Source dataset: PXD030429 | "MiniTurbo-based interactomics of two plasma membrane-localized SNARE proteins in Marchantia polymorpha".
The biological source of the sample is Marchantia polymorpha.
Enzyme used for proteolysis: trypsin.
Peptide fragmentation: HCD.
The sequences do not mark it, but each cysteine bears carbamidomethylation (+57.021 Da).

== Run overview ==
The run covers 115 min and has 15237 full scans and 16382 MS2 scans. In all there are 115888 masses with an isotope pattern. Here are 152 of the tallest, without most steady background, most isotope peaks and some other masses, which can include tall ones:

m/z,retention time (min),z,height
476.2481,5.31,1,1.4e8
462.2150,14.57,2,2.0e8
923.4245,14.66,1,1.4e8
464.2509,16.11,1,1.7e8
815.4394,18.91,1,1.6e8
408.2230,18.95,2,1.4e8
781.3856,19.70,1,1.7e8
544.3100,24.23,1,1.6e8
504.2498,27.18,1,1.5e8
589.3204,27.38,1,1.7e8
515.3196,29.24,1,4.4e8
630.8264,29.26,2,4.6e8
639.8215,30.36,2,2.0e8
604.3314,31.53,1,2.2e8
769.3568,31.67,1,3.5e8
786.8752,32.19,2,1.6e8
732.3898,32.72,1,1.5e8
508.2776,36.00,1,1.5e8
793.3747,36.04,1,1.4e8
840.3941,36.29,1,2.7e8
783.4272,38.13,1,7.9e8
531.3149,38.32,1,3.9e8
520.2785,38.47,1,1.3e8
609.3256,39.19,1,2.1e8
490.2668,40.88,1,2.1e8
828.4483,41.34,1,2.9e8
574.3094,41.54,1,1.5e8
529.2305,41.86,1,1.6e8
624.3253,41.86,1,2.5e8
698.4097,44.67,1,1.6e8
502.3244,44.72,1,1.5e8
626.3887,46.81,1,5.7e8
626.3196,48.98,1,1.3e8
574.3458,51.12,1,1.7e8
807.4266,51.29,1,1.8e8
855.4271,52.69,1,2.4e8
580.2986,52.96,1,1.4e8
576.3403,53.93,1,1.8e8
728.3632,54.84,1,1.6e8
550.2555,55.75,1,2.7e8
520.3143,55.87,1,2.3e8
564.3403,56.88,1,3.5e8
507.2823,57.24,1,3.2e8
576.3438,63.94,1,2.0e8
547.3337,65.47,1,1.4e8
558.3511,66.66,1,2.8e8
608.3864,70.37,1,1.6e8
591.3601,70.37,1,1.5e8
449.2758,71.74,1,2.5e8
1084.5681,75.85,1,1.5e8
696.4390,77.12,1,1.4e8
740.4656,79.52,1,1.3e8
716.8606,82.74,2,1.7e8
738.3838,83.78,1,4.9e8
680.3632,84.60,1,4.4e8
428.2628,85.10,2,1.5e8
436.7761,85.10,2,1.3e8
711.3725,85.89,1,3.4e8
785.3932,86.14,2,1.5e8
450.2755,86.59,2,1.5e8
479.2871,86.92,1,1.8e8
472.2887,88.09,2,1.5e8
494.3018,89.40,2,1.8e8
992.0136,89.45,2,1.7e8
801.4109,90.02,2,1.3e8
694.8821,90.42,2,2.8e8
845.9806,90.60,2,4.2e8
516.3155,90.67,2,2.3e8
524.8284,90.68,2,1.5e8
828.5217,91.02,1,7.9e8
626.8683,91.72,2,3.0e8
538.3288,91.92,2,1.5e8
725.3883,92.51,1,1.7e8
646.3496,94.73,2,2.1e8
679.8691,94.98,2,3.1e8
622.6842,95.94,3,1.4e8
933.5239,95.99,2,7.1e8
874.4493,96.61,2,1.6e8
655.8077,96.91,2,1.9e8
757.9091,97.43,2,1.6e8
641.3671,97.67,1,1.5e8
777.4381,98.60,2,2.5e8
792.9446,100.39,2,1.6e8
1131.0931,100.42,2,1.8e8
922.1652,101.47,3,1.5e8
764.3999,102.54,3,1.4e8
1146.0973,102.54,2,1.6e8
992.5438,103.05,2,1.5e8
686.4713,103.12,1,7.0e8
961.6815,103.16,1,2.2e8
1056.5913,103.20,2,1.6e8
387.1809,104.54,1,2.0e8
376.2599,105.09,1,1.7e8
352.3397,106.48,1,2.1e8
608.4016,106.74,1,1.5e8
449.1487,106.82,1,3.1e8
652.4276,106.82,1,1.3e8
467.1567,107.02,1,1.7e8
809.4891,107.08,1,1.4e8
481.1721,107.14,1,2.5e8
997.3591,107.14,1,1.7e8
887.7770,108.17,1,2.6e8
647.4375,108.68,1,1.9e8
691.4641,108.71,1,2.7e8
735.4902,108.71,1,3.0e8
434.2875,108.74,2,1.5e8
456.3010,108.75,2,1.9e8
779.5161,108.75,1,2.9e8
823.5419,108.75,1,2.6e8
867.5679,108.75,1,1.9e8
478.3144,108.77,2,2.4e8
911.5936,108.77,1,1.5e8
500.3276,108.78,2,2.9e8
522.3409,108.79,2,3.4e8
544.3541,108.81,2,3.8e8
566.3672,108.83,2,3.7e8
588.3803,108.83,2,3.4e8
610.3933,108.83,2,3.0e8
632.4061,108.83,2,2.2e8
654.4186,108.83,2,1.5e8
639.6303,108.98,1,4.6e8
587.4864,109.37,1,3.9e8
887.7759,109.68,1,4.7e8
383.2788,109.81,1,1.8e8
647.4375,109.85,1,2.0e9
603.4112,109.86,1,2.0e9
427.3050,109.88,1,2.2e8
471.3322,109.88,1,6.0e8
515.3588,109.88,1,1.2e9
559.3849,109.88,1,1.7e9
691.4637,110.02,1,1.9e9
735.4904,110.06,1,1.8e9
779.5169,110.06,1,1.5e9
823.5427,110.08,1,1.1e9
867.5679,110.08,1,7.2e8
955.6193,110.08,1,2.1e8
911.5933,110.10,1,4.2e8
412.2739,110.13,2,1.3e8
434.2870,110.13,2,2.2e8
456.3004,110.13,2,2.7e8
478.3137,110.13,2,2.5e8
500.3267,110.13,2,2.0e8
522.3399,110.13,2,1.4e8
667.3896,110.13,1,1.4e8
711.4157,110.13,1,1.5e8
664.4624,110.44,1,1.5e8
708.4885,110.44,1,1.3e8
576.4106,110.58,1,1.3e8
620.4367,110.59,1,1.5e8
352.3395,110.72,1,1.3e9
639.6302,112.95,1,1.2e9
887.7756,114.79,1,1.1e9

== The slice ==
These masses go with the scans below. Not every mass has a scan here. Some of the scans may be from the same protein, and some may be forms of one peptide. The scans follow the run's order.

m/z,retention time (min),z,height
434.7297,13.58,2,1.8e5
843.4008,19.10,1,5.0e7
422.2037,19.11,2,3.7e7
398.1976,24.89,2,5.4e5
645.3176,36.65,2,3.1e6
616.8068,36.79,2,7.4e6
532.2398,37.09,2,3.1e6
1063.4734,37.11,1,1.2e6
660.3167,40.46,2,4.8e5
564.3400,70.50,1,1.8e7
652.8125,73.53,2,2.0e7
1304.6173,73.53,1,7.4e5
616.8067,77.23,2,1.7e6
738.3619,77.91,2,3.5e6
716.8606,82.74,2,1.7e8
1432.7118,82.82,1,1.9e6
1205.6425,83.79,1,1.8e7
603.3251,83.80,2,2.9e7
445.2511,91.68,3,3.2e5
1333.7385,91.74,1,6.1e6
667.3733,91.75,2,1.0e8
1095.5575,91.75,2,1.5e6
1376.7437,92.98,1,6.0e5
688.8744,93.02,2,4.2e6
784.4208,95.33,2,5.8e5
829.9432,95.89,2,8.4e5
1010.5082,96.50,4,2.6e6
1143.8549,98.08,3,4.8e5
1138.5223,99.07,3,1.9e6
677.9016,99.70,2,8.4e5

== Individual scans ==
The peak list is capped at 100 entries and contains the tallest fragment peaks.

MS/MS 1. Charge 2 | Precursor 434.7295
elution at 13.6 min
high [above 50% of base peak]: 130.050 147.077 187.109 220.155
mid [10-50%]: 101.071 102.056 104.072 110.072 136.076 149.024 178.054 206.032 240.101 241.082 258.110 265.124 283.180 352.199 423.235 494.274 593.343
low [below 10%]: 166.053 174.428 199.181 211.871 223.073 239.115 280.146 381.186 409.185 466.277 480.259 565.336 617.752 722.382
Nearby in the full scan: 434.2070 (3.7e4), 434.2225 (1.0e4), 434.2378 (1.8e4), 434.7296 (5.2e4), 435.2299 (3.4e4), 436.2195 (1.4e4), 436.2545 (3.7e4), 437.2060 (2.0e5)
Peptide call: LTHAAVEQ
Confidence: almost certain
From: UspA domain-containing protein (AXG93_3817s1360, A0A176W1T9)
Matched peaks:
imm Q: 101.071
imm E: 102.056
imm H: 110.072
y1-NH3+: 130.050
y1+: 147.077
internal TH: 239.115
y2-H2O+: 258.110
b3+: 352.199
internal THAA: 381.186
b4+: 423.235
a5+: 466.277
b5+: 494.274
b6+: 593.343
b7+: 722.382

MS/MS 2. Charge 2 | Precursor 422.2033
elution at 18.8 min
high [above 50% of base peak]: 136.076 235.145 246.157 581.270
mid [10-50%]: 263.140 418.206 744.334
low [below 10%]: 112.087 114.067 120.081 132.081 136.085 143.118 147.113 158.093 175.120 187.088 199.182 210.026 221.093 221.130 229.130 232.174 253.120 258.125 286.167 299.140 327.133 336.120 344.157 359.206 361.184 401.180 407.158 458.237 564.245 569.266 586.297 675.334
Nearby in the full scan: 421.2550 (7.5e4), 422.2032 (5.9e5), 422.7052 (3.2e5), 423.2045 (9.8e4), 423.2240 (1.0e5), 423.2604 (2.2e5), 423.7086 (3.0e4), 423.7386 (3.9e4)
Peptide call: VYYGDAR
Confidence: almost certain
From: UspA domain-containing protein (AXG93_3817s1360, A0A176W1T9)
Matched peaks:
imm R-NH3: 112.087
imm Y: 136.076
y1-NH3+: 158.093
y1+: 175.120
internal YG: 221.093
y2-NH3+: 229.130
a2+: 235.145
y2+: 246.157
b2+: 263.140
internal YY-CO: 299.140
internal YY: 327.133
internal YGD: 336.120
y3-NH3+: 344.157
y3+: 361.184
y4-NH3+: 401.180
internal YGDA: 407.158
y4+: 418.206
y5-NH3+: 564.245
y5+: 581.270
y6+: 744.334

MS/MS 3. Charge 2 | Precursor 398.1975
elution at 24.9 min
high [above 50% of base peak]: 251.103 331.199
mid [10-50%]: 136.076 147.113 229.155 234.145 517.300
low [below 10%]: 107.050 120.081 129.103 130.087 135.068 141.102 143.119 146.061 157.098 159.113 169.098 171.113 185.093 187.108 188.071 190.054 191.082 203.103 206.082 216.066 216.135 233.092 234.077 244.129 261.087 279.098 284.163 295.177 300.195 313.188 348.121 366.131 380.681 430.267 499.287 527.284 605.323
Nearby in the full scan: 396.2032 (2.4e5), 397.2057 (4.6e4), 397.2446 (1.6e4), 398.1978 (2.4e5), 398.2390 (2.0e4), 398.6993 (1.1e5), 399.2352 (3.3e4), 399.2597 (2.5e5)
Peptide call: DYSVPSK
Confidence: almost certain
From: UspA domain-containing protein (AXG93_3817s1360, A0A176W1T9)
Matched peaks:
y1-H2O+: 129.103
y1-NH3+: 130.087
imm Y: 136.076
y1+: 147.113
internal PS-CO: 157.098
internal SV-CO: 159.113
internal SV-H2O: 169.098
internal PS: 185.093
internal SV: 187.108
y2-H2O+: 216.135
y2+: 234.145
a2+: 251.103
b2-H2O+: 261.087
b2+: 279.098
internal SVP: 284.163
y3-H2O+: 313.188
y3+: 331.199
b3-H2O+: 348.121
b3+: 366.131
y4+: 430.267
y5-H2O+: 499.287
y5+: 517.300

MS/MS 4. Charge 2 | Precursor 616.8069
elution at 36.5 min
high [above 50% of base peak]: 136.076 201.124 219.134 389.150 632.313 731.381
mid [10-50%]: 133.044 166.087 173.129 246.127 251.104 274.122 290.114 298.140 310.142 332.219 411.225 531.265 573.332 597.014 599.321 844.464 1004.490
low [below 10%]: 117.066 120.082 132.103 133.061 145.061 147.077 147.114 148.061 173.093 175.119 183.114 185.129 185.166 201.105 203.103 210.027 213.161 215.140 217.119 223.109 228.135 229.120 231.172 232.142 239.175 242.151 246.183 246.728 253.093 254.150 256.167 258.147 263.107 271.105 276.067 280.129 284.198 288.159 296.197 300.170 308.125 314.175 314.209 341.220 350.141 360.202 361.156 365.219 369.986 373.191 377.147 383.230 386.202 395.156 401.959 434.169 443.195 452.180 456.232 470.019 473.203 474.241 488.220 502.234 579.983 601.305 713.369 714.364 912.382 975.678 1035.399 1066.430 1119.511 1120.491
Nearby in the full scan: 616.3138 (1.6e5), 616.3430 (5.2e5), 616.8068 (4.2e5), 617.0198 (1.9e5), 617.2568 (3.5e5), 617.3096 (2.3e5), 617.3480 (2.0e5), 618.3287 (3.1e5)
Peptide call: LDCLVTGNRGQ
Confidence: almost certain
From: UspA domain-containing protein (AXG93_3817s1360, A0A176W1T9)
Matched peaks:
imm C(cam): 133.044
y1+: 147.077
a2+: 201.124
b2+: 229.120
internal VTG: 258.147
internal LVT-H2O: 296.197
internal LVT: 314.209
y3+: 360.202
a3+: 361.156
internal CLV: 373.191
b3+: 389.150
y4-H2O+: 456.232
y4+: 474.241
internal DCLV: 488.220
b4+: 502.234
y5+: 531.265
b5+: 601.305
y6+: 632.313
y7-H2O+: 713.369
y7+: 731.381
y8+: 844.464
y9+: 1004.490

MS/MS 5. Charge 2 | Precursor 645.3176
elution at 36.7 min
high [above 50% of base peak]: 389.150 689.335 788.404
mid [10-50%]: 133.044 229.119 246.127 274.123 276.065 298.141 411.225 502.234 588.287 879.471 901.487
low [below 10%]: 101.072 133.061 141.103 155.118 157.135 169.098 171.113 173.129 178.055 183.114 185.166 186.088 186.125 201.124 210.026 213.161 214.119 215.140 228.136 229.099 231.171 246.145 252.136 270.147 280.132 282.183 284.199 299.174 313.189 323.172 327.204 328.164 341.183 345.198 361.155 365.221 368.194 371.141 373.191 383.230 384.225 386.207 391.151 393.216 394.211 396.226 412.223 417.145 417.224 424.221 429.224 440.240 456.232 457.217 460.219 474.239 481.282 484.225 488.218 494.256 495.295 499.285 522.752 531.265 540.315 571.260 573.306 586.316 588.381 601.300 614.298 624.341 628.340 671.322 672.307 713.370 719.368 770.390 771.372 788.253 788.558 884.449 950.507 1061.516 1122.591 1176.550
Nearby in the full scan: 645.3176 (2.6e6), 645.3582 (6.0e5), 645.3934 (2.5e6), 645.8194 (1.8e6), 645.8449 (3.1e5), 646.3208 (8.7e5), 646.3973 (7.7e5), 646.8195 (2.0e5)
Compared with scan 4, the neutral mass is about 57.02 Da heavier. Recurring here: that scan's b2+, b3+, b4+ and b5+. Shifted by that mass: that scan's y3+ to 417.224 (y4+ here), y4+ to 531.265 (y5+ here), y5+ to 588.287 (y6+ here), y6+ to 689.335 (y7+ here), y7+ to 788.404 (y8+ here).
Peptide call: LDCLVTGNRGQG
Confidence: almost certain
From: UspA domain-containing protein (AXG93_3817s1360, A0A176W1T9)
Matched peaks:
imm Q: 101.072
imm C(cam): 133.044
internal LV-CO: 185.166
y2-H2O+: 186.088
a2+: 201.124
internal LV: 213.161
b2+: 229.119
internal CL-CO: 246.127
internal CL: 274.123
internal DC: 276.065
a3+: 361.155
b3-H2O+: 371.141
internal CLV: 373.191
b3+: 389.150
y4+: 417.224
internal TGNR: 429.224
internal NRGQ: 456.232
a4+: 474.239
b4-H2O+: 484.225
internal DCLV: 488.218
b4+: 502.234
y10-NH3++: 522.752
y5+: 531.265
y6-NH3+: 571.260
a5+: 573.306
y6+: 588.287
b5+: 601.300
y7-H2O+: 671.322
y7-NH3+: 672.307
y7+: 689.335
y8-H2O+: 770.390
y8-NH3+: 771.372
y8+: 788.404
y9+: 901.487
y10+: 1061.516
y11+: 1176.550

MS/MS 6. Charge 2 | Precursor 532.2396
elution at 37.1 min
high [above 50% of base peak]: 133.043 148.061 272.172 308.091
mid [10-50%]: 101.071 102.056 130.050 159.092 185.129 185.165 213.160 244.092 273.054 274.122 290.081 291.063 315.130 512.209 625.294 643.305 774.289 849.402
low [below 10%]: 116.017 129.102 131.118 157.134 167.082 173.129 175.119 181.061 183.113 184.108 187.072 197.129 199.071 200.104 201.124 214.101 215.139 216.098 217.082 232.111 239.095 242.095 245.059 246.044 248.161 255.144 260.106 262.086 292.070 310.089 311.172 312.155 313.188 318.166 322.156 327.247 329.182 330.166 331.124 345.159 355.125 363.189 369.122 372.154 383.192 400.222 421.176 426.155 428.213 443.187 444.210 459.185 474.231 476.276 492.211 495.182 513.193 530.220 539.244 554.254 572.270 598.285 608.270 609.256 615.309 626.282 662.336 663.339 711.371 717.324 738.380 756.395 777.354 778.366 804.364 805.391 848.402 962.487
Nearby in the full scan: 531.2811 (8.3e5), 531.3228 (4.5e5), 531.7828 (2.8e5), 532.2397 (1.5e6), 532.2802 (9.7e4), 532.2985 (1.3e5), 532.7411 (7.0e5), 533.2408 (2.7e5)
Peptide call: LSQDQALCE
Confidence: almost certain
From: UspA domain-containing protein (AXG93_3817s1360, A0A176W1T9)
Matched peaks:
imm Q: 101.071
imm E: 102.056
y1-H2O+: 130.050
imm C(cam): 133.043
y1+: 148.061
a2+: 173.129
b2-H2O+: 183.113
b2+: 201.124
y2-H2O+: 290.081
y2+: 308.091
b3-H2O+: 311.172
b3-NH3+: 312.155
internal QAL: 313.188
internal DQA: 315.130
b3+: 329.182
internal SQD: 331.124
internal ALC: 345.159
internal QDQ: 372.154
y3+: 421.176
internal DQAL: 428.213
internal QDQA: 443.187
b4+: 444.210
internal SQDQ: 459.185
y4+: 492.211
b5-H2O+: 554.254
b5+: 572.270
a6+: 615.309
b6-H2O+: 625.294
b6-NH3+: 626.282
b6+: 643.305
b7-H2O+: 738.380
b7+: 756.395

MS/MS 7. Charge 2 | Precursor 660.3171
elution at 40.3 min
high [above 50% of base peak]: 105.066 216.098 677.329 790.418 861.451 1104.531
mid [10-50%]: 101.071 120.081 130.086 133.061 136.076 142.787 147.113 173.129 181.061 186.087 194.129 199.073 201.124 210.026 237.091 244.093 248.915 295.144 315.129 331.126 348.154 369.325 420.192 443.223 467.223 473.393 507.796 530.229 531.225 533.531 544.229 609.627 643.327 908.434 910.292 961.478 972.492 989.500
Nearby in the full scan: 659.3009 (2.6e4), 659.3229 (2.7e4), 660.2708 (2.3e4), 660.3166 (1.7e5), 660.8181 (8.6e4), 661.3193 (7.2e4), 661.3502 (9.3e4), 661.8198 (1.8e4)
Peptide call: SQDQALCEQLK
Confidence: almost certain
From: UspA domain-containing protein (AXG93_3817s1360, A0A176W1T9)
Matched peaks:
imm Q: 101.071
y1-NH3+: 130.086
y1+: 147.113
b2-NH3+: 199.073
b2+: 216.098
internal QD: 244.093
internal DQA: 315.129
b3+: 331.126
b5+: 530.229
internal LCEQ: 531.225
y5+: 677.329
y6+: 790.418
y7+: 861.451
y8-NH3+: 972.492
y8+: 989.500
y9+: 1104.531

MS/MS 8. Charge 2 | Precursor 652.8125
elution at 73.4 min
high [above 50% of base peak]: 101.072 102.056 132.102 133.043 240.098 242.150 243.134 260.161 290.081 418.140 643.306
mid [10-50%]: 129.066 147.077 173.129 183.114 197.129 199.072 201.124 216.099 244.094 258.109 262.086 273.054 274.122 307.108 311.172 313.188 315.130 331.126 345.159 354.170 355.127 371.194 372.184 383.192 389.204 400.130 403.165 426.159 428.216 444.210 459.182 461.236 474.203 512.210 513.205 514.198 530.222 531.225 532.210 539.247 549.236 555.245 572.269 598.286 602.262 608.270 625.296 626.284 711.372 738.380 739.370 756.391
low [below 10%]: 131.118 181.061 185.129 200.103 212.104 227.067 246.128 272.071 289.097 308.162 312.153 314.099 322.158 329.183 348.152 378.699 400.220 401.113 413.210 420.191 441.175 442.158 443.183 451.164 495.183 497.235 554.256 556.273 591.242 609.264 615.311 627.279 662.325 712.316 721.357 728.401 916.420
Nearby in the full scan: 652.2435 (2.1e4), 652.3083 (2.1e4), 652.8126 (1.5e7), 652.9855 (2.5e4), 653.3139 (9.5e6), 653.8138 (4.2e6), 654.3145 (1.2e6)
Relative to scan 6, this peptide measures about 241.15 Da heavier. Shared peaks include that scan's b2+, b3+, b4+, b5+, b6+ and b7+. Moved by the same mass: scan 6's y1+ to 389.204 (y3+ here), y2+ to 549.236 (y4+ here), y3+ to 662.325 (y5+ here).
Peptide call: LSQDQALCEQL
Confidence: almost certain
From: UspA domain-containing protein (AXG93_3817s1360, A0A176W1T9)
Matched peaks:
imm Q: 101.072
imm E: 102.056
y1+: 132.102
imm C(cam): 133.043
a2+: 173.129
b2-H2O+: 183.114
b2+: 201.124
y2-H2O+: 242.150
y2-NH3+: 243.134
y2+: 260.161
b3-H2O+: 311.172
b3-NH3+: 312.153
internal QAL: 313.188
internal DQA: 315.130
b3+: 329.183
internal SQD: 331.126
internal ALC: 345.159
y3-H2O+: 371.194
y3+: 389.204
internal CEQ-H2O: 400.130
internal LCE: 403.165
internal CEQ: 418.140
internal DQAL: 428.216
b4+: 444.210
internal SQDQ: 459.182
internal ALCE: 474.203
y4-H2O+: 531.225
y4-NH3+: 532.210
y4+: 549.236
b5-H2O+: 554.256
b5-NH3+: 555.245
b5+: 572.269
a6+: 615.311
b6-H2O+: 625.296
b6-NH3+: 626.284
b6+: 643.306
y5+: 662.325
a7+: 728.401
b7-H2O+: 738.380
b7-NH3+: 739.370
b7+: 756.391
b8+: 916.420

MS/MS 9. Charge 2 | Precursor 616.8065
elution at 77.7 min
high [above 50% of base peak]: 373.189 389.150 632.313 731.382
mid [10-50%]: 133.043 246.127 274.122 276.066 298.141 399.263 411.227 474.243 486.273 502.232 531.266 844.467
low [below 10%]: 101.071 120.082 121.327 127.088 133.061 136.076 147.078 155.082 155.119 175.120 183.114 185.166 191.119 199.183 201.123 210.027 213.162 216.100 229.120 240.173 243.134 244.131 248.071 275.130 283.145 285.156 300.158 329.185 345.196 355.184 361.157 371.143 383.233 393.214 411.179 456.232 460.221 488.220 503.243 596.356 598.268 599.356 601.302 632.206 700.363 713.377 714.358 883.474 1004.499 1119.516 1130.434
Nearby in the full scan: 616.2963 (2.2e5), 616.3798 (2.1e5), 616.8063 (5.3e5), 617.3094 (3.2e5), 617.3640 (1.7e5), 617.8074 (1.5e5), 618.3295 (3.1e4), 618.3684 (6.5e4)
Same precursor as scan 4, but 41 min later. Shared peaks include scan 4's b5+, y1+, y4+, y5+, y6+, y7+, y8+ and y9+.
Peptide call: LDCLVTGNRGQ
Confidence: almost certain
From: UspA domain-containing protein (AXG93_3817s1360, A0A176W1T9)
Matched peaks:
imm Q: 101.071
imm C(cam): 133.043
y1+: 147.078
internal LV-CO: 185.166
a2+: 201.123
internal LV: 213.162
b2+: 229.120
internal CL-CO: 246.127
internal DC-CO: 248.071
internal CL: 274.122
internal DC: 276.066
a3+: 361.157
b3-H2O+: 371.143
internal CLV: 373.189
b3+: 389.150
y4-H2O+: 456.232
y4+: 474.243
internal DCLV: 488.220
b4+: 502.232
y5+: 531.266
b5+: 601.302
y6+: 632.313
y7-H2O+: 713.377
y7-NH3+: 714.358
y7+: 731.382
y8+: 844.467
y9+: 1004.499
y10+: 1119.516

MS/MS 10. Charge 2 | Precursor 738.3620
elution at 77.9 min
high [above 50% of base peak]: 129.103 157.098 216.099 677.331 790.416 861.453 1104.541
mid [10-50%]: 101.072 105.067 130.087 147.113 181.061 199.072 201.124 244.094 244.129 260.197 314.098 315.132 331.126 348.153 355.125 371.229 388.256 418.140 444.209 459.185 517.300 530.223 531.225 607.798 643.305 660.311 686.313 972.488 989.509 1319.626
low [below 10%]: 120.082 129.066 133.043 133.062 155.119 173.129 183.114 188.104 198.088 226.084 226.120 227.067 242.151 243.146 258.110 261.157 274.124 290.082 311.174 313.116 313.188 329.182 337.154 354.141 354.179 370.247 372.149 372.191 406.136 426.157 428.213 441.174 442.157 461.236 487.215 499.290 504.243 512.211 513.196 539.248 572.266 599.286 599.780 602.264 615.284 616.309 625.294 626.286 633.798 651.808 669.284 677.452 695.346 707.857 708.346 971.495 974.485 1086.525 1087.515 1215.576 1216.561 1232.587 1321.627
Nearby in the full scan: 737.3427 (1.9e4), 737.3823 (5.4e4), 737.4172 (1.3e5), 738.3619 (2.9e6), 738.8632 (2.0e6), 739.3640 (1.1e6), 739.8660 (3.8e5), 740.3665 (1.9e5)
Compared with scan 7, this peptide measures about 156.09 Da heavier. Shared peaks include that scan's y1+, y5+, y6+, y7+, y8+ and y9+. Shifted by that mass: scan 7's b2+ to 372.191 (b3+ here), b3+ to 487.215 (b4+ here), b5+ to 686.313 (b6+ here).
Peptide call: (+43.01)-LSQDQALCEQLK
Confidence: highly likely
From: UspA domain-containing protein (AXG93_3817s1360, A0A176W1T9)
Matched peaks:
imm Q: 101.072
a1+: 129.103
y1-NH3+: 130.087
imm C(cam): 133.043
y1+: 147.113
b1+: 157.098
internal SQ-CO: 188.104
internal SQ-H2O: 198.088
internal SQ: 216.099
b2-H2O+: 226.120
internal QL: 242.151
internal QD: 244.094
b2+: 244.129
internal EQ: 258.110
y2+: 260.197
internal LC: 274.124
internal CE: 290.082
internal SQD-H2O: 313.116
internal QAL: 313.188
internal DQA: 315.132
internal SQD: 331.126
b3-H2O+: 354.179
y3-H2O+: 370.247
y3-NH3+: 371.229
b3+: 372.191
y3+: 388.256
internal CEQ: 418.140
internal DQAL: 428.213
internal SQDQ: 459.185
b4+: 487.215
y4-H2O+: 499.290
y4+: 517.300
internal LCEQ: 531.225
y10-H2O++: 607.798
y11-NH3++: 651.808
b6-NH3+: 669.284
y5+: 677.331
b6+: 686.313
y6+: 790.416
y7+: 861.453
y8-H2O+: 971.495
y8-NH3+: 972.488
y8+: 989.509
y9-H2O+: 1086.525
y9-NH3+: 1087.515
y9+: 1104.541
y10-NH3+: 1215.576
y10+: 1232.587
y11+: 1319.626

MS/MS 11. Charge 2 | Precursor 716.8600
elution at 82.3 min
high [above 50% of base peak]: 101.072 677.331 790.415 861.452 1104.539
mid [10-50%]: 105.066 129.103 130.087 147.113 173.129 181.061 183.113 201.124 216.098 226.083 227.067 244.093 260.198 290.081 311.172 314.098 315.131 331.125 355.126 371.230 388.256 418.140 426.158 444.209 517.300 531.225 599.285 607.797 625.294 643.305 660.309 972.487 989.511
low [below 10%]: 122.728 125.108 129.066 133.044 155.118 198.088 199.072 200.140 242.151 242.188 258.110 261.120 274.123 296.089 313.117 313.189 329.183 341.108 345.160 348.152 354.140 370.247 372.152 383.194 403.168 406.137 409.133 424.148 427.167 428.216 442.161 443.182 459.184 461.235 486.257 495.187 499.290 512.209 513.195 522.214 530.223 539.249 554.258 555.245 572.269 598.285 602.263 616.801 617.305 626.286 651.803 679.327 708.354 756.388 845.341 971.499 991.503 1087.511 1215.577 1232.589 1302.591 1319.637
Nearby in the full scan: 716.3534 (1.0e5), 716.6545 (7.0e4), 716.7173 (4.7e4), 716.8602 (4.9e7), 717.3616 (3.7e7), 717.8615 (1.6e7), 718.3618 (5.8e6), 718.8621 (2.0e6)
Compared with scan 10, this peptide measures about 43.00 Da lighter. The peaks in common include scan 10's y4+, y5+, y6+, y7+, y8+, y9+, y10+ and y11+. Shifted by that mass: scan 10's b2+ to 201.124, b3+ to 329.183, b4+ to 444.209, b6+ to 643.305.
Peptide call: LSQDQALCEQLK
Confidence: almost certain
From: UspA domain-containing protein (AXG93_3817s1360, A0A176W1T9)
Matched peaks:
imm Q: 101.072
y1-H2O+: 129.103
y1-NH3+: 130.087
imm C(cam): 133.044
y1+: 147.113
a2+: 173.129
b2-H2O+: 183.113
internal SQ-H2O: 198.088
b2+: 201.124
internal SQ: 216.098
internal QL: 242.151
y2-H2O+: 242.188
internal QD: 244.093
internal EQ: 258.110
y2+: 260.198
internal LC: 274.123
internal CE: 290.081
b3-H2O+: 311.172
internal SQD-H2O: 313.117
internal QAL: 313.189
internal DQA: 315.131
b3+: 329.183
internal SQD: 331.125
internal ALC: 345.160
y3-H2O+: 370.247
y3-NH3+: 371.230
internal QDQ: 372.152
y3+: 388.256
internal LCE: 403.168
internal CEQ: 418.140
internal DQAL: 428.216
b4+: 444.209
internal SQDQ: 459.184
y8-H2O++: 486.257
y4-H2O+: 499.290
y4+: 517.300
internal LCEQ: 531.225
b5-H2O+: 554.258
b5-NH3+: 555.245
b5+: 572.269
y10-H2O++: 607.797
y10++: 616.801
y10++ iso1: 617.305
b6-H2O+: 625.294
b6-NH3+: 626.286
b6+: 643.305
y11-NH3++: 651.803
y5+: 677.331
prec-NH3++: 708.354
b7+: 756.388
y6+: 790.415
y7+: 861.452
y8-H2O+: 971.499
y8-NH3+: 972.487
y8+: 989.511
y9-NH3+: 1087.511
y9+: 1104.539
y10-NH3+: 1215.577
y10+: 1232.589
y11-NH3+: 1302.591
y11+: 1319.637

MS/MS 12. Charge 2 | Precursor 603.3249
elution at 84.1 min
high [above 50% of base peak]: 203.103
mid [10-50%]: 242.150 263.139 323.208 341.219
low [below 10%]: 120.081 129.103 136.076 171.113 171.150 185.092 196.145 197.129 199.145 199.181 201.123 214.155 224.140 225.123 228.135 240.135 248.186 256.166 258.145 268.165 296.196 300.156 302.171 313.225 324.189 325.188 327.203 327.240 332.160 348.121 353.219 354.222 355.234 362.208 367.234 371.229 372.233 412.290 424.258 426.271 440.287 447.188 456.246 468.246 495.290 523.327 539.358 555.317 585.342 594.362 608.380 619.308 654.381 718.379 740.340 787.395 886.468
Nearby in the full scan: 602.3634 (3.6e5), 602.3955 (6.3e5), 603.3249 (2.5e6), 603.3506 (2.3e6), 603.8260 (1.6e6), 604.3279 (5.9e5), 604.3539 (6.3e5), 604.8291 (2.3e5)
Peptide call: VVGVALDYSVPS
Confidence: almost certain
From: UspA domain-containing protein (AXG93_3817s1360, A0A176W1T9)
Matched peaks:
imm Y: 136.076
internal VA: 171.113
a2+: 171.150
y2-H2O+: 185.092
internal VP: 197.129
b2+: 199.145
y2+: 203.103
internal GVA: 228.135
b3+: 256.166
internal ALD: 300.156
y3+: 302.171
internal VGVA: 327.203
a4+: 327.240
internal GVAL: 341.219
b4+: 355.234
b5+: 426.271
b6+: 539.358
b7+: 654.381
b9-H2O+: 886.468

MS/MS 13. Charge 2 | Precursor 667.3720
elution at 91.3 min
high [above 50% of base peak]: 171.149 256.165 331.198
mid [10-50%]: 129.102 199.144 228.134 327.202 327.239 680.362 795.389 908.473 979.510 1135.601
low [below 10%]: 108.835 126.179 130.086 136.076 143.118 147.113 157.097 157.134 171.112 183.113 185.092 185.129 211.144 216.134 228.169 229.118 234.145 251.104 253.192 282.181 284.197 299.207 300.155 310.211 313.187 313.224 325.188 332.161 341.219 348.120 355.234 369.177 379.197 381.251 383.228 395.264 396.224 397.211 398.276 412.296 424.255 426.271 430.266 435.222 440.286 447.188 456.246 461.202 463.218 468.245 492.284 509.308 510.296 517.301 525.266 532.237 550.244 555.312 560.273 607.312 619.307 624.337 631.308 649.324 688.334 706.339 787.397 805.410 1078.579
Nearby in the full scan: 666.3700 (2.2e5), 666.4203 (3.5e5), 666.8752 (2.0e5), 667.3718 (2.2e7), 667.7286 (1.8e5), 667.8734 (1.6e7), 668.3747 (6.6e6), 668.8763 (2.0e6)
Relative to scan 12, this peptide measures about 128.09 Da heavier. Recurring here: scan 12's b2+, b3+, b4+ and b5+. Shifted by that mass: scan 12's y2+ to 331.198 (y3+ here), y3+ to 430.266 (y4+ here).
Peptide call: VVGVALDYSVPSK
Confidence: almost certain
From: UspA domain-containing protein (AXG93_3817s1360, A0A176W1T9)
Matched peaks:
y1-H2O+: 129.102
y1-NH3+: 130.086
imm Y: 136.076
internal VA-CO: 143.118
y1+: 147.113
internal VG: 157.097
internal AL-CO: 157.134
internal VA: 171.112
a2+: 171.149
internal PS: 185.092
internal AL: 185.129
b2+: 199.144
y2-H2O+: 216.134
internal GVA: 228.134
a3+: 228.169
internal LD: 229.118
y2+: 234.145
internal YS: 251.104
b3+: 256.165
internal VAL: 284.197
internal ALD: 300.155
y3-H2O+: 313.187
internal VGVA: 327.202
a4+: 327.239
y3+: 331.198
internal GVAL: 341.219
b4+: 355.234
a5+: 398.276
b5+: 426.271
y4+: 430.266
internal ALDY: 463.218
y5+: 517.301
y6+: 680.362
y7+: 795.389
y8+: 908.473
y9+: 979.510
y10+: 1078.579
y11+: 1135.601

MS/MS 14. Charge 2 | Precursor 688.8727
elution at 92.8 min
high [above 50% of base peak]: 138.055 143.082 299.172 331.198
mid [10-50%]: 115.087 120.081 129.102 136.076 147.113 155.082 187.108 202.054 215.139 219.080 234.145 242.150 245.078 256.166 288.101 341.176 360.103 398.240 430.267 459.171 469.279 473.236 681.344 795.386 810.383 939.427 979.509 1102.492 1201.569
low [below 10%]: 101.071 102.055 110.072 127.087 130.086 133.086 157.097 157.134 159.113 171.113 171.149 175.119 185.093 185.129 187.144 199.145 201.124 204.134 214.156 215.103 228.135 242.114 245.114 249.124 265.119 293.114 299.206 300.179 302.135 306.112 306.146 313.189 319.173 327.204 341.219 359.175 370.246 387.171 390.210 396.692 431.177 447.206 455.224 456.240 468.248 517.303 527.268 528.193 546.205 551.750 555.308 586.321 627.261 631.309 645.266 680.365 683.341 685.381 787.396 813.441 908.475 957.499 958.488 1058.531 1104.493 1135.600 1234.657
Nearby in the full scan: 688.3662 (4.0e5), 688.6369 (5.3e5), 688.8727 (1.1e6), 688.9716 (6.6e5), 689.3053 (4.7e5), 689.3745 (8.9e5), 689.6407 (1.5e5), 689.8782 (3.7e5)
Against scan 13, this peptide measures about 43.00 Da heavier. The peaks in common include that scan's y3+, y4+, y5+, y6+, y7+, y8+, y9+ and y11+. Moved by the same mass: scan 13's b2+ to 242.150, b3+ to 299.172, b4+ to 398.240, b5+ to 469.279.
Peptide call: (+43.01)-VVGVALDYSVPSK
Confidence: highly likely
From: UspA domain-containing protein (AXG93_3817s1360, A0A176W1T9)
Matched peaks:
a1+: 115.087
y1-H2O+: 129.102
y1-NH3+: 130.086
imm Y: 136.076
b1+: 143.082
y1+: 147.113
internal VG: 157.097
internal AL-CO: 157.134
internal SV-CO: 159.113
internal VA: 171.113
internal PS: 185.093
internal AL: 185.129
internal SV: 187.108
a2+: 214.156
internal GVA: 228.135
y2+: 234.145
b2+: 242.150
internal VGV: 256.166
b3+: 299.172
y3-H2O+: 313.189
internal VGVA: 327.204
y3+: 331.198
internal GVAL: 341.219
a4+: 370.246
b4+: 398.240
y4+: 430.267
b5+: 469.279
y5+: 517.303
y6+: 680.365
y7+: 795.386
y8+: 908.475
y9+: 979.509
y11+: 1135.600
y12+: 1234.657

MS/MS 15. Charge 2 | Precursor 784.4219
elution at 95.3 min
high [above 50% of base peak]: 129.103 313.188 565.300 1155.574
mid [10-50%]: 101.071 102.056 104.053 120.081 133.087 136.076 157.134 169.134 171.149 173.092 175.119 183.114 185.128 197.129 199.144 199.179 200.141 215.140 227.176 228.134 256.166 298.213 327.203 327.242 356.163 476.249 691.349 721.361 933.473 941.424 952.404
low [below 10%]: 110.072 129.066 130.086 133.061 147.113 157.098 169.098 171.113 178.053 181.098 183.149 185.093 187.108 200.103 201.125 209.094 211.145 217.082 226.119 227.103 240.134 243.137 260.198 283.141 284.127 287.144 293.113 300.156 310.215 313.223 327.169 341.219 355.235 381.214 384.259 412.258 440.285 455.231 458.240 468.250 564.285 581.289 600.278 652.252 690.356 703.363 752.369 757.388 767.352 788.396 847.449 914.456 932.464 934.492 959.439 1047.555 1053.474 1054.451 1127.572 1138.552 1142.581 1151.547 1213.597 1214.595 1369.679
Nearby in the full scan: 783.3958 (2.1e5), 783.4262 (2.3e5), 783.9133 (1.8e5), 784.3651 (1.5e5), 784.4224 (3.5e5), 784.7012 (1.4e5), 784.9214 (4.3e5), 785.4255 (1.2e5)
Against scan 13, this peptide measures about 234.10 Da heavier. The peaks in common include scan 13's b2+, b3+ and b4+. Moved by the same mass: that scan's y1+ to 381.214 (y3+ here), y2+ to 468.250 (y4+ here), y3+ to 565.300 (y5+ here), y6+ to 914.456 (y8+ here), y8+ to 1142.581 (y10+ here).
Peptide call: VVGVALDYSVPSKYA
Confidence: almost certain
From: UspA domain-containing protein (AXG93_3817s1360, A0A176W1T9)
Matched peaks:
imm Y: 136.076
a2+: 171.149
b2+: 199.144
b3+: 256.166
a4+: 327.242
b4+: 355.235
y3+: 381.214
y4+: 468.250
y5+: 565.300
y8+: 914.456
y10+: 1142.581
y11+: 1213.597
y11+ iso1: 1214.595
y13+: 1369.679

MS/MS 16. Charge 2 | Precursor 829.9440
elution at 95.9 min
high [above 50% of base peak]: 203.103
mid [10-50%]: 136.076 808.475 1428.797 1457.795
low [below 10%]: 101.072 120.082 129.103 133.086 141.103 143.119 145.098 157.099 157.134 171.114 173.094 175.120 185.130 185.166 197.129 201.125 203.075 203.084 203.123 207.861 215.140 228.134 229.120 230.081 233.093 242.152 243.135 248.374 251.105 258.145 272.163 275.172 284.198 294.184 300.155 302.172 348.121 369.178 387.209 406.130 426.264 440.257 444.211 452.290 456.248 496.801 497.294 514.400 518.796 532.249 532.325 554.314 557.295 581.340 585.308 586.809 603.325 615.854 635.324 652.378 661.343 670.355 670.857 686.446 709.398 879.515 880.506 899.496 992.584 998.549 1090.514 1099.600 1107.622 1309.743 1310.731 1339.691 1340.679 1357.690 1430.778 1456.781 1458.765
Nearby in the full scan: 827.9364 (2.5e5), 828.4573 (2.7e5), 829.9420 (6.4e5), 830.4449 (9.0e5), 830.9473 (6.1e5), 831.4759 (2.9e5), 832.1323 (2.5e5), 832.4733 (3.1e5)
Relative to scan 12, the neutral mass is about 453.24 Da heavier. The peaks in common include scan 12's y2+ and y3+. Moved by the same mass: that scan's b2+ to 652.378 (b6+ here), b3+ to 709.398 (b7+ here), b4+ to 808.475 (b8+ here), b5+ to 879.515 (b9+ here), b6+ to 992.584 (b10+ here).
Peptide call: APERVVGVALDYSVPS
Confidence: almost certain
From: UspA domain-containing protein (AXG93_3817s1360, A0A176W1T9)
Matched peaks:
internal VG-CO: 129.103
imm Y: 136.076
a2+: 141.103
internal VA-CO: 143.119
internal VG: 157.099
internal AL-CO: 157.134
internal VA: 171.114
internal AL: 185.130
internal VP: 197.129
internal LD-CO: 201.125
y2+: 203.103
internal GVA: 228.134
internal LD: 229.120
internal YS-H2O: 233.093
internal YS: 251.105
internal VAL: 284.198
internal ALD: 300.155
y3+: 302.172
b9++: 440.257
b10++: 496.801
b11++: 554.314
internal PERVV: 581.340
b6+: 652.378
b13-H2O++: 670.355
b13-NH3++: 670.857
b7+: 709.398
b8+: 808.475
b9+: 879.515
b10+: 992.584
b11+: 1107.622
b13-H2O+: 1339.691
b13-NH3+: 1340.679
a14+: 1428.797
b14+: 1456.781
b14+ iso1: 1457.795

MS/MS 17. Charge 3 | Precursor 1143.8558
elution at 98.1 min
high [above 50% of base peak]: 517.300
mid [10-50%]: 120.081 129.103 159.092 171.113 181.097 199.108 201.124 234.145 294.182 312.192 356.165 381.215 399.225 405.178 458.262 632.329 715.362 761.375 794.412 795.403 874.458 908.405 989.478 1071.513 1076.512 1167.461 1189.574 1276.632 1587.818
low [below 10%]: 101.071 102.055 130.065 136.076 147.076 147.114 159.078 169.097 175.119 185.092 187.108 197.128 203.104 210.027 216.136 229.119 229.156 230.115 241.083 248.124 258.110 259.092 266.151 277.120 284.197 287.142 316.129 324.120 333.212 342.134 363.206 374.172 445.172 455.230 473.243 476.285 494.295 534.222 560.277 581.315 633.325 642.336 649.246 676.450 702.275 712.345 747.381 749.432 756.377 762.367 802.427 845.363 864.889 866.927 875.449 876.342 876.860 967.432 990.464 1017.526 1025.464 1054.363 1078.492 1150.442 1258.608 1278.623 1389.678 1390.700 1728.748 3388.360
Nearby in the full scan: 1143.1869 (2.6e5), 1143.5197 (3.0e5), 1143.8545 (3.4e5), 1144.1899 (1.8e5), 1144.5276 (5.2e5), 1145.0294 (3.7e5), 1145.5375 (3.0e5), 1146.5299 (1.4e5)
Peptide call: FEQEDGM(+15.99)SNLWEETGAPTISLSDLEDPSVSK at M+2
Confidence: almost certain
From: UspA domain-containing protein (AXG93_3817s1360, A0A176W1T9)
Matched peaks:
imm Q: 101.071
imm E: 102.055
imm F: 120.081
y1-H2O+: 129.103
y1+: 147.114
internal TG: 159.078
imm W: 159.092
internal AP: 169.097
internal PT-CO: 171.113
internal PT-H2O: 181.097
internal PS: 185.092
internal SV: 187.108
internal PT: 199.108
internal IS: 201.124
y2-H2O+: 216.136
internal DL: 229.119
internal TGA: 230.115
y2+: 234.145
internal EE-H2O: 241.083
internal EQ: 258.110
internal EE: 259.092
b2+: 277.120
internal PTI-H2O: 294.182
internal PTI: 312.192
internal WE: 316.129
internal EDP-H2O: 324.120
y3+: 333.212
internal EDP: 342.134
internal PTIS: 399.225
b3+: 405.178
internal WEE: 445.172
y5+: 517.300
b4+: 534.222
y6+: 632.329
b5+: 649.246
y7+: 761.375
y15++: 794.412
y8+: 874.458
b8-CH4SO+: 876.342
y9+: 989.478
b9+: 1054.363
y10+: 1076.512
b10-NH3+: 1150.442
b10+: 1167.461
y12-H2O+: 1258.608
y12+: 1276.632
y15+: 1587.818

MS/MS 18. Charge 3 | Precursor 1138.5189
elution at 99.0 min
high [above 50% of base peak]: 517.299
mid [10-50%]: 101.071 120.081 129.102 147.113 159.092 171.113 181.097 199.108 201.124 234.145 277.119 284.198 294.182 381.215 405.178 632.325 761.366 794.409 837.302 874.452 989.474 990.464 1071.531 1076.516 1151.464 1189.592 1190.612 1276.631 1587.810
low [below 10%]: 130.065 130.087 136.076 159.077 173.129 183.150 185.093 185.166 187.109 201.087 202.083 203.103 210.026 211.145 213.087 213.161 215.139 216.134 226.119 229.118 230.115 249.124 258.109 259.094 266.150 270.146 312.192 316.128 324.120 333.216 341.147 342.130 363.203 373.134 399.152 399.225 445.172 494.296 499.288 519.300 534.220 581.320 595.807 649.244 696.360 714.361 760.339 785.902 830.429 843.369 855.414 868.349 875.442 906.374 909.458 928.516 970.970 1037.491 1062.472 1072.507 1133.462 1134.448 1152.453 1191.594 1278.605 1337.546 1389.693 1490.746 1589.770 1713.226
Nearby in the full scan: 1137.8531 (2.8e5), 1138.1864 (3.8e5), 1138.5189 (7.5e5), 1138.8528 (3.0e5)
Peptide call: FEQEDGMSNLWEETGAPTISLSDLEDPSVSK at M+2
Confidence: almost certain
From: UspA domain-containing protein (AXG93_3817s1360, A0A176W1T9)
Matched peaks:
imm Q: 101.071
imm F: 120.081
y1-H2O+: 129.102
y1-NH3+: 130.087
y1+: 147.113
internal TG: 159.077
imm W: 159.092
internal PT-CO: 171.113
internal IS-CO: 173.129
internal PT-H2O: 181.097
internal PS: 185.093
internal SV: 187.109
internal PT: 199.108
internal IS: 201.124
internal SN: 202.083
internal DP: 213.087
internal TI: 215.139
y2-H2O+: 216.134
internal GAP: 226.119
internal DL: 229.118
internal TGA: 230.115
y2+: 234.145
a2+: 249.124
internal EQ: 258.109
internal EE: 259.094
internal APT: 270.146
b2+: 277.119
internal PTI-H2O: 294.182
internal PTI: 312.192
internal WE: 316.128
internal EDP-H2O: 324.120
y3+: 333.216
internal EDP: 342.130
internal QED: 373.134
internal PTIS: 399.225
b3+: 405.178
internal WEE: 445.172
y5-H2O+: 499.288
y5+: 517.299
b4+: 534.220
y6+: 632.325
b5+: 649.244
y7+: 761.366
y15-NH3++: 785.902
y15++: 794.409
b7+: 837.302
y8+: 874.452
y9+: 989.474
y10+: 1076.516
b10-H2O+: 1133.462
b10-NH3+: 1134.448
b10+: 1151.464
y11+: 1189.592
y12+: 1276.631
b11+: 1337.546
y13+: 1389.693
y14+: 1490.746
y15+: 1587.810

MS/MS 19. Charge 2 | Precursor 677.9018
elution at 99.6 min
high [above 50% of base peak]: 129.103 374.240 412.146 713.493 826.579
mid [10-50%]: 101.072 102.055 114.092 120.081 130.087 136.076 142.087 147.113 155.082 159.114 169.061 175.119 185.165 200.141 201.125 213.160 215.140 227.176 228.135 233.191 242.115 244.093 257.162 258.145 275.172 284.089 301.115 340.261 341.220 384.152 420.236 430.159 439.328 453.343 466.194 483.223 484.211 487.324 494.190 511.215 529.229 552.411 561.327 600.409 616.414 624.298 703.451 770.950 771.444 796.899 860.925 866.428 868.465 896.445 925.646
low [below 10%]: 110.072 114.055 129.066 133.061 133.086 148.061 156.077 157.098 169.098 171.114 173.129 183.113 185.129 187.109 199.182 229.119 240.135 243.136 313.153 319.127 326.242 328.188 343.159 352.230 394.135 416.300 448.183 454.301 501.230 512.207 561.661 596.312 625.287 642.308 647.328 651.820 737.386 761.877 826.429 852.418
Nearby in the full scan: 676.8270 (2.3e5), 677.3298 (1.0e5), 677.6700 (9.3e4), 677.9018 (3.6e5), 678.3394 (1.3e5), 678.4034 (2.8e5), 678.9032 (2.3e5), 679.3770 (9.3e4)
Peptide call: EGDQVLLLIVQK
Confidence: almost certain
From: UspA domain-containing protein (AXG93_3817s1360, A0A176W1T9)
Matched peaks:
imm Q: 101.072
a1+: 102.055
y1-H2O+: 129.103
y1-NH3+: 130.087
y1+: 147.113
b2-H2O+: 169.061
y2-H2O+: 257.162
y2-NH3+: 258.145
y2+: 275.172
b3-H2O+: 284.089
internal GDQ: 301.115
internal VLL: 326.242
internal LLL: 340.261
internal QVL: 341.220
internal DQV: 343.159
y3+: 374.240
b4-H2O+: 412.146
b4+: 430.159
internal VLLL: 439.328
internal LLLI: 453.343
internal QVLL: 454.301
y4+: 487.324
a5+: 501.230
b5-H2O+: 511.215
b5+: 529.229
y5+: 600.409
b6-H2O+: 624.298
b6-NH3+: 625.287
b6+: 642.308
y6+: 713.493
b7-H2O+: 737.386
y7+: 826.579
y8+: 925.646

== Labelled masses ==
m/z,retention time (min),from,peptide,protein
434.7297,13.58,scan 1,LTHAAVEQ,UspA domain-containing protein (A0A176W1T9)
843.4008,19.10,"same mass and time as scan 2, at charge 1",VYYGDAR,UspA domain-containing protein (A0A176W1T9)
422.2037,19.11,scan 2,VYYGDAR,UspA domain-containing protein (A0A176W1T9)
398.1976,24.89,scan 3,DYSVPSK,UspA domain-containing protein (A0A176W1T9)
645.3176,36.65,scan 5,LDCLVTGNRGQG,UspA domain-containing protein (A0A176W1T9)
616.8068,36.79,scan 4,LDCLVTGNRGQ,UspA domain-containing protein (A0A176W1T9)
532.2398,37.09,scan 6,LSQDQALCE,UspA domain-containing protein (A0A176W1T9)
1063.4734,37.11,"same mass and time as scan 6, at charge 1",LSQDQALCE,UspA domain-containing protein (A0A176W1T9)
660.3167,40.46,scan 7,SQDQALCEQLK,UspA domain-containing protein (A0A176W1T9)
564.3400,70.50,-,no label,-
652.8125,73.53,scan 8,LSQDQALCEQL,UspA domain-containing protein (A0A176W1T9)
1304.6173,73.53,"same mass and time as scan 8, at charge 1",LSQDQALCEQL,UspA domain-containing protein (A0A176W1T9)
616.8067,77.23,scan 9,LDCLVTGNRGQ,UspA domain-containing protein (A0A176W1T9)
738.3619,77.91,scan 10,(+43.01)-LSQDQALCEQLK,UspA domain-containing protein (A0A176W1T9)
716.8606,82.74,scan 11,LSQDQALCEQLK,UspA domain-containing protein (A0A176W1T9)
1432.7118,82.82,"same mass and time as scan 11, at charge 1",LSQDQALCEQLK,UspA domain-containing protein (A0A176W1T9)
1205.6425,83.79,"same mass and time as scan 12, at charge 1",VVGVALDYSVPS,UspA domain-containing protein (A0A176W1T9)
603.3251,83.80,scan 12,VVGVALDYSVPS,UspA domain-containing protein (A0A176W1T9)
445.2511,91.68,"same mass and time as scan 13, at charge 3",VVGVALDYSVPSK,UspA domain-containing protein (A0A176W1T9)
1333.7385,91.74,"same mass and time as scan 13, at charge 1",VVGVALDYSVPSK,UspA domain-containing protein (A0A176W1T9)
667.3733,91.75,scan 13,VVGVALDYSVPSK,UspA domain-containing protein (A0A176W1T9)
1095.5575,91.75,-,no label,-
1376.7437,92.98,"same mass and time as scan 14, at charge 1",(+43.01)-VVGVALDYSVPSK,UspA domain-containing protein (A0A176W1T9)
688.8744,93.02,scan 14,(+43.01)-VVGVALDYSVPSK,UspA domain-containing protein (A0A176W1T9)
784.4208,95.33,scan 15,VVGVALDYSVPSKYA,UspA domain-containing protein (A0A176W1T9)
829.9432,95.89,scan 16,APERVVGVALDYSVPS,UspA domain-containing protein (A0A176W1T9)
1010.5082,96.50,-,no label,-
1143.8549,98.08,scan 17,FEQEDGM(+15.99)SNLWEETGAPTISLSDLEDPSVSK at M+2,UspA domain-containing protein (A0A176W1T9)
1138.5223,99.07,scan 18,FEQEDGMSNLWEETGAPTISLSDLEDPSVSK at M+2,UspA domain-containing protein (A0A176W1T9)
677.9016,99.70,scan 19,EGDQVLLLIVQK,UspA domain-containing protein (A0A176W1T9)

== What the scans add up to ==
- Scans 1, 2, 3, 4, 5, 6, 7, 8, 9, 10, 11, 12, 13, 14, 15, 16, 17, 18 and 19: 15 peptides of UspA domain-containing protein (AXG93_3817s1360, A0A176W1T9). These scans cover residues 151-169, 180-222, 227-238, 252-258, 261-268 and 270-281 of its 313 residues.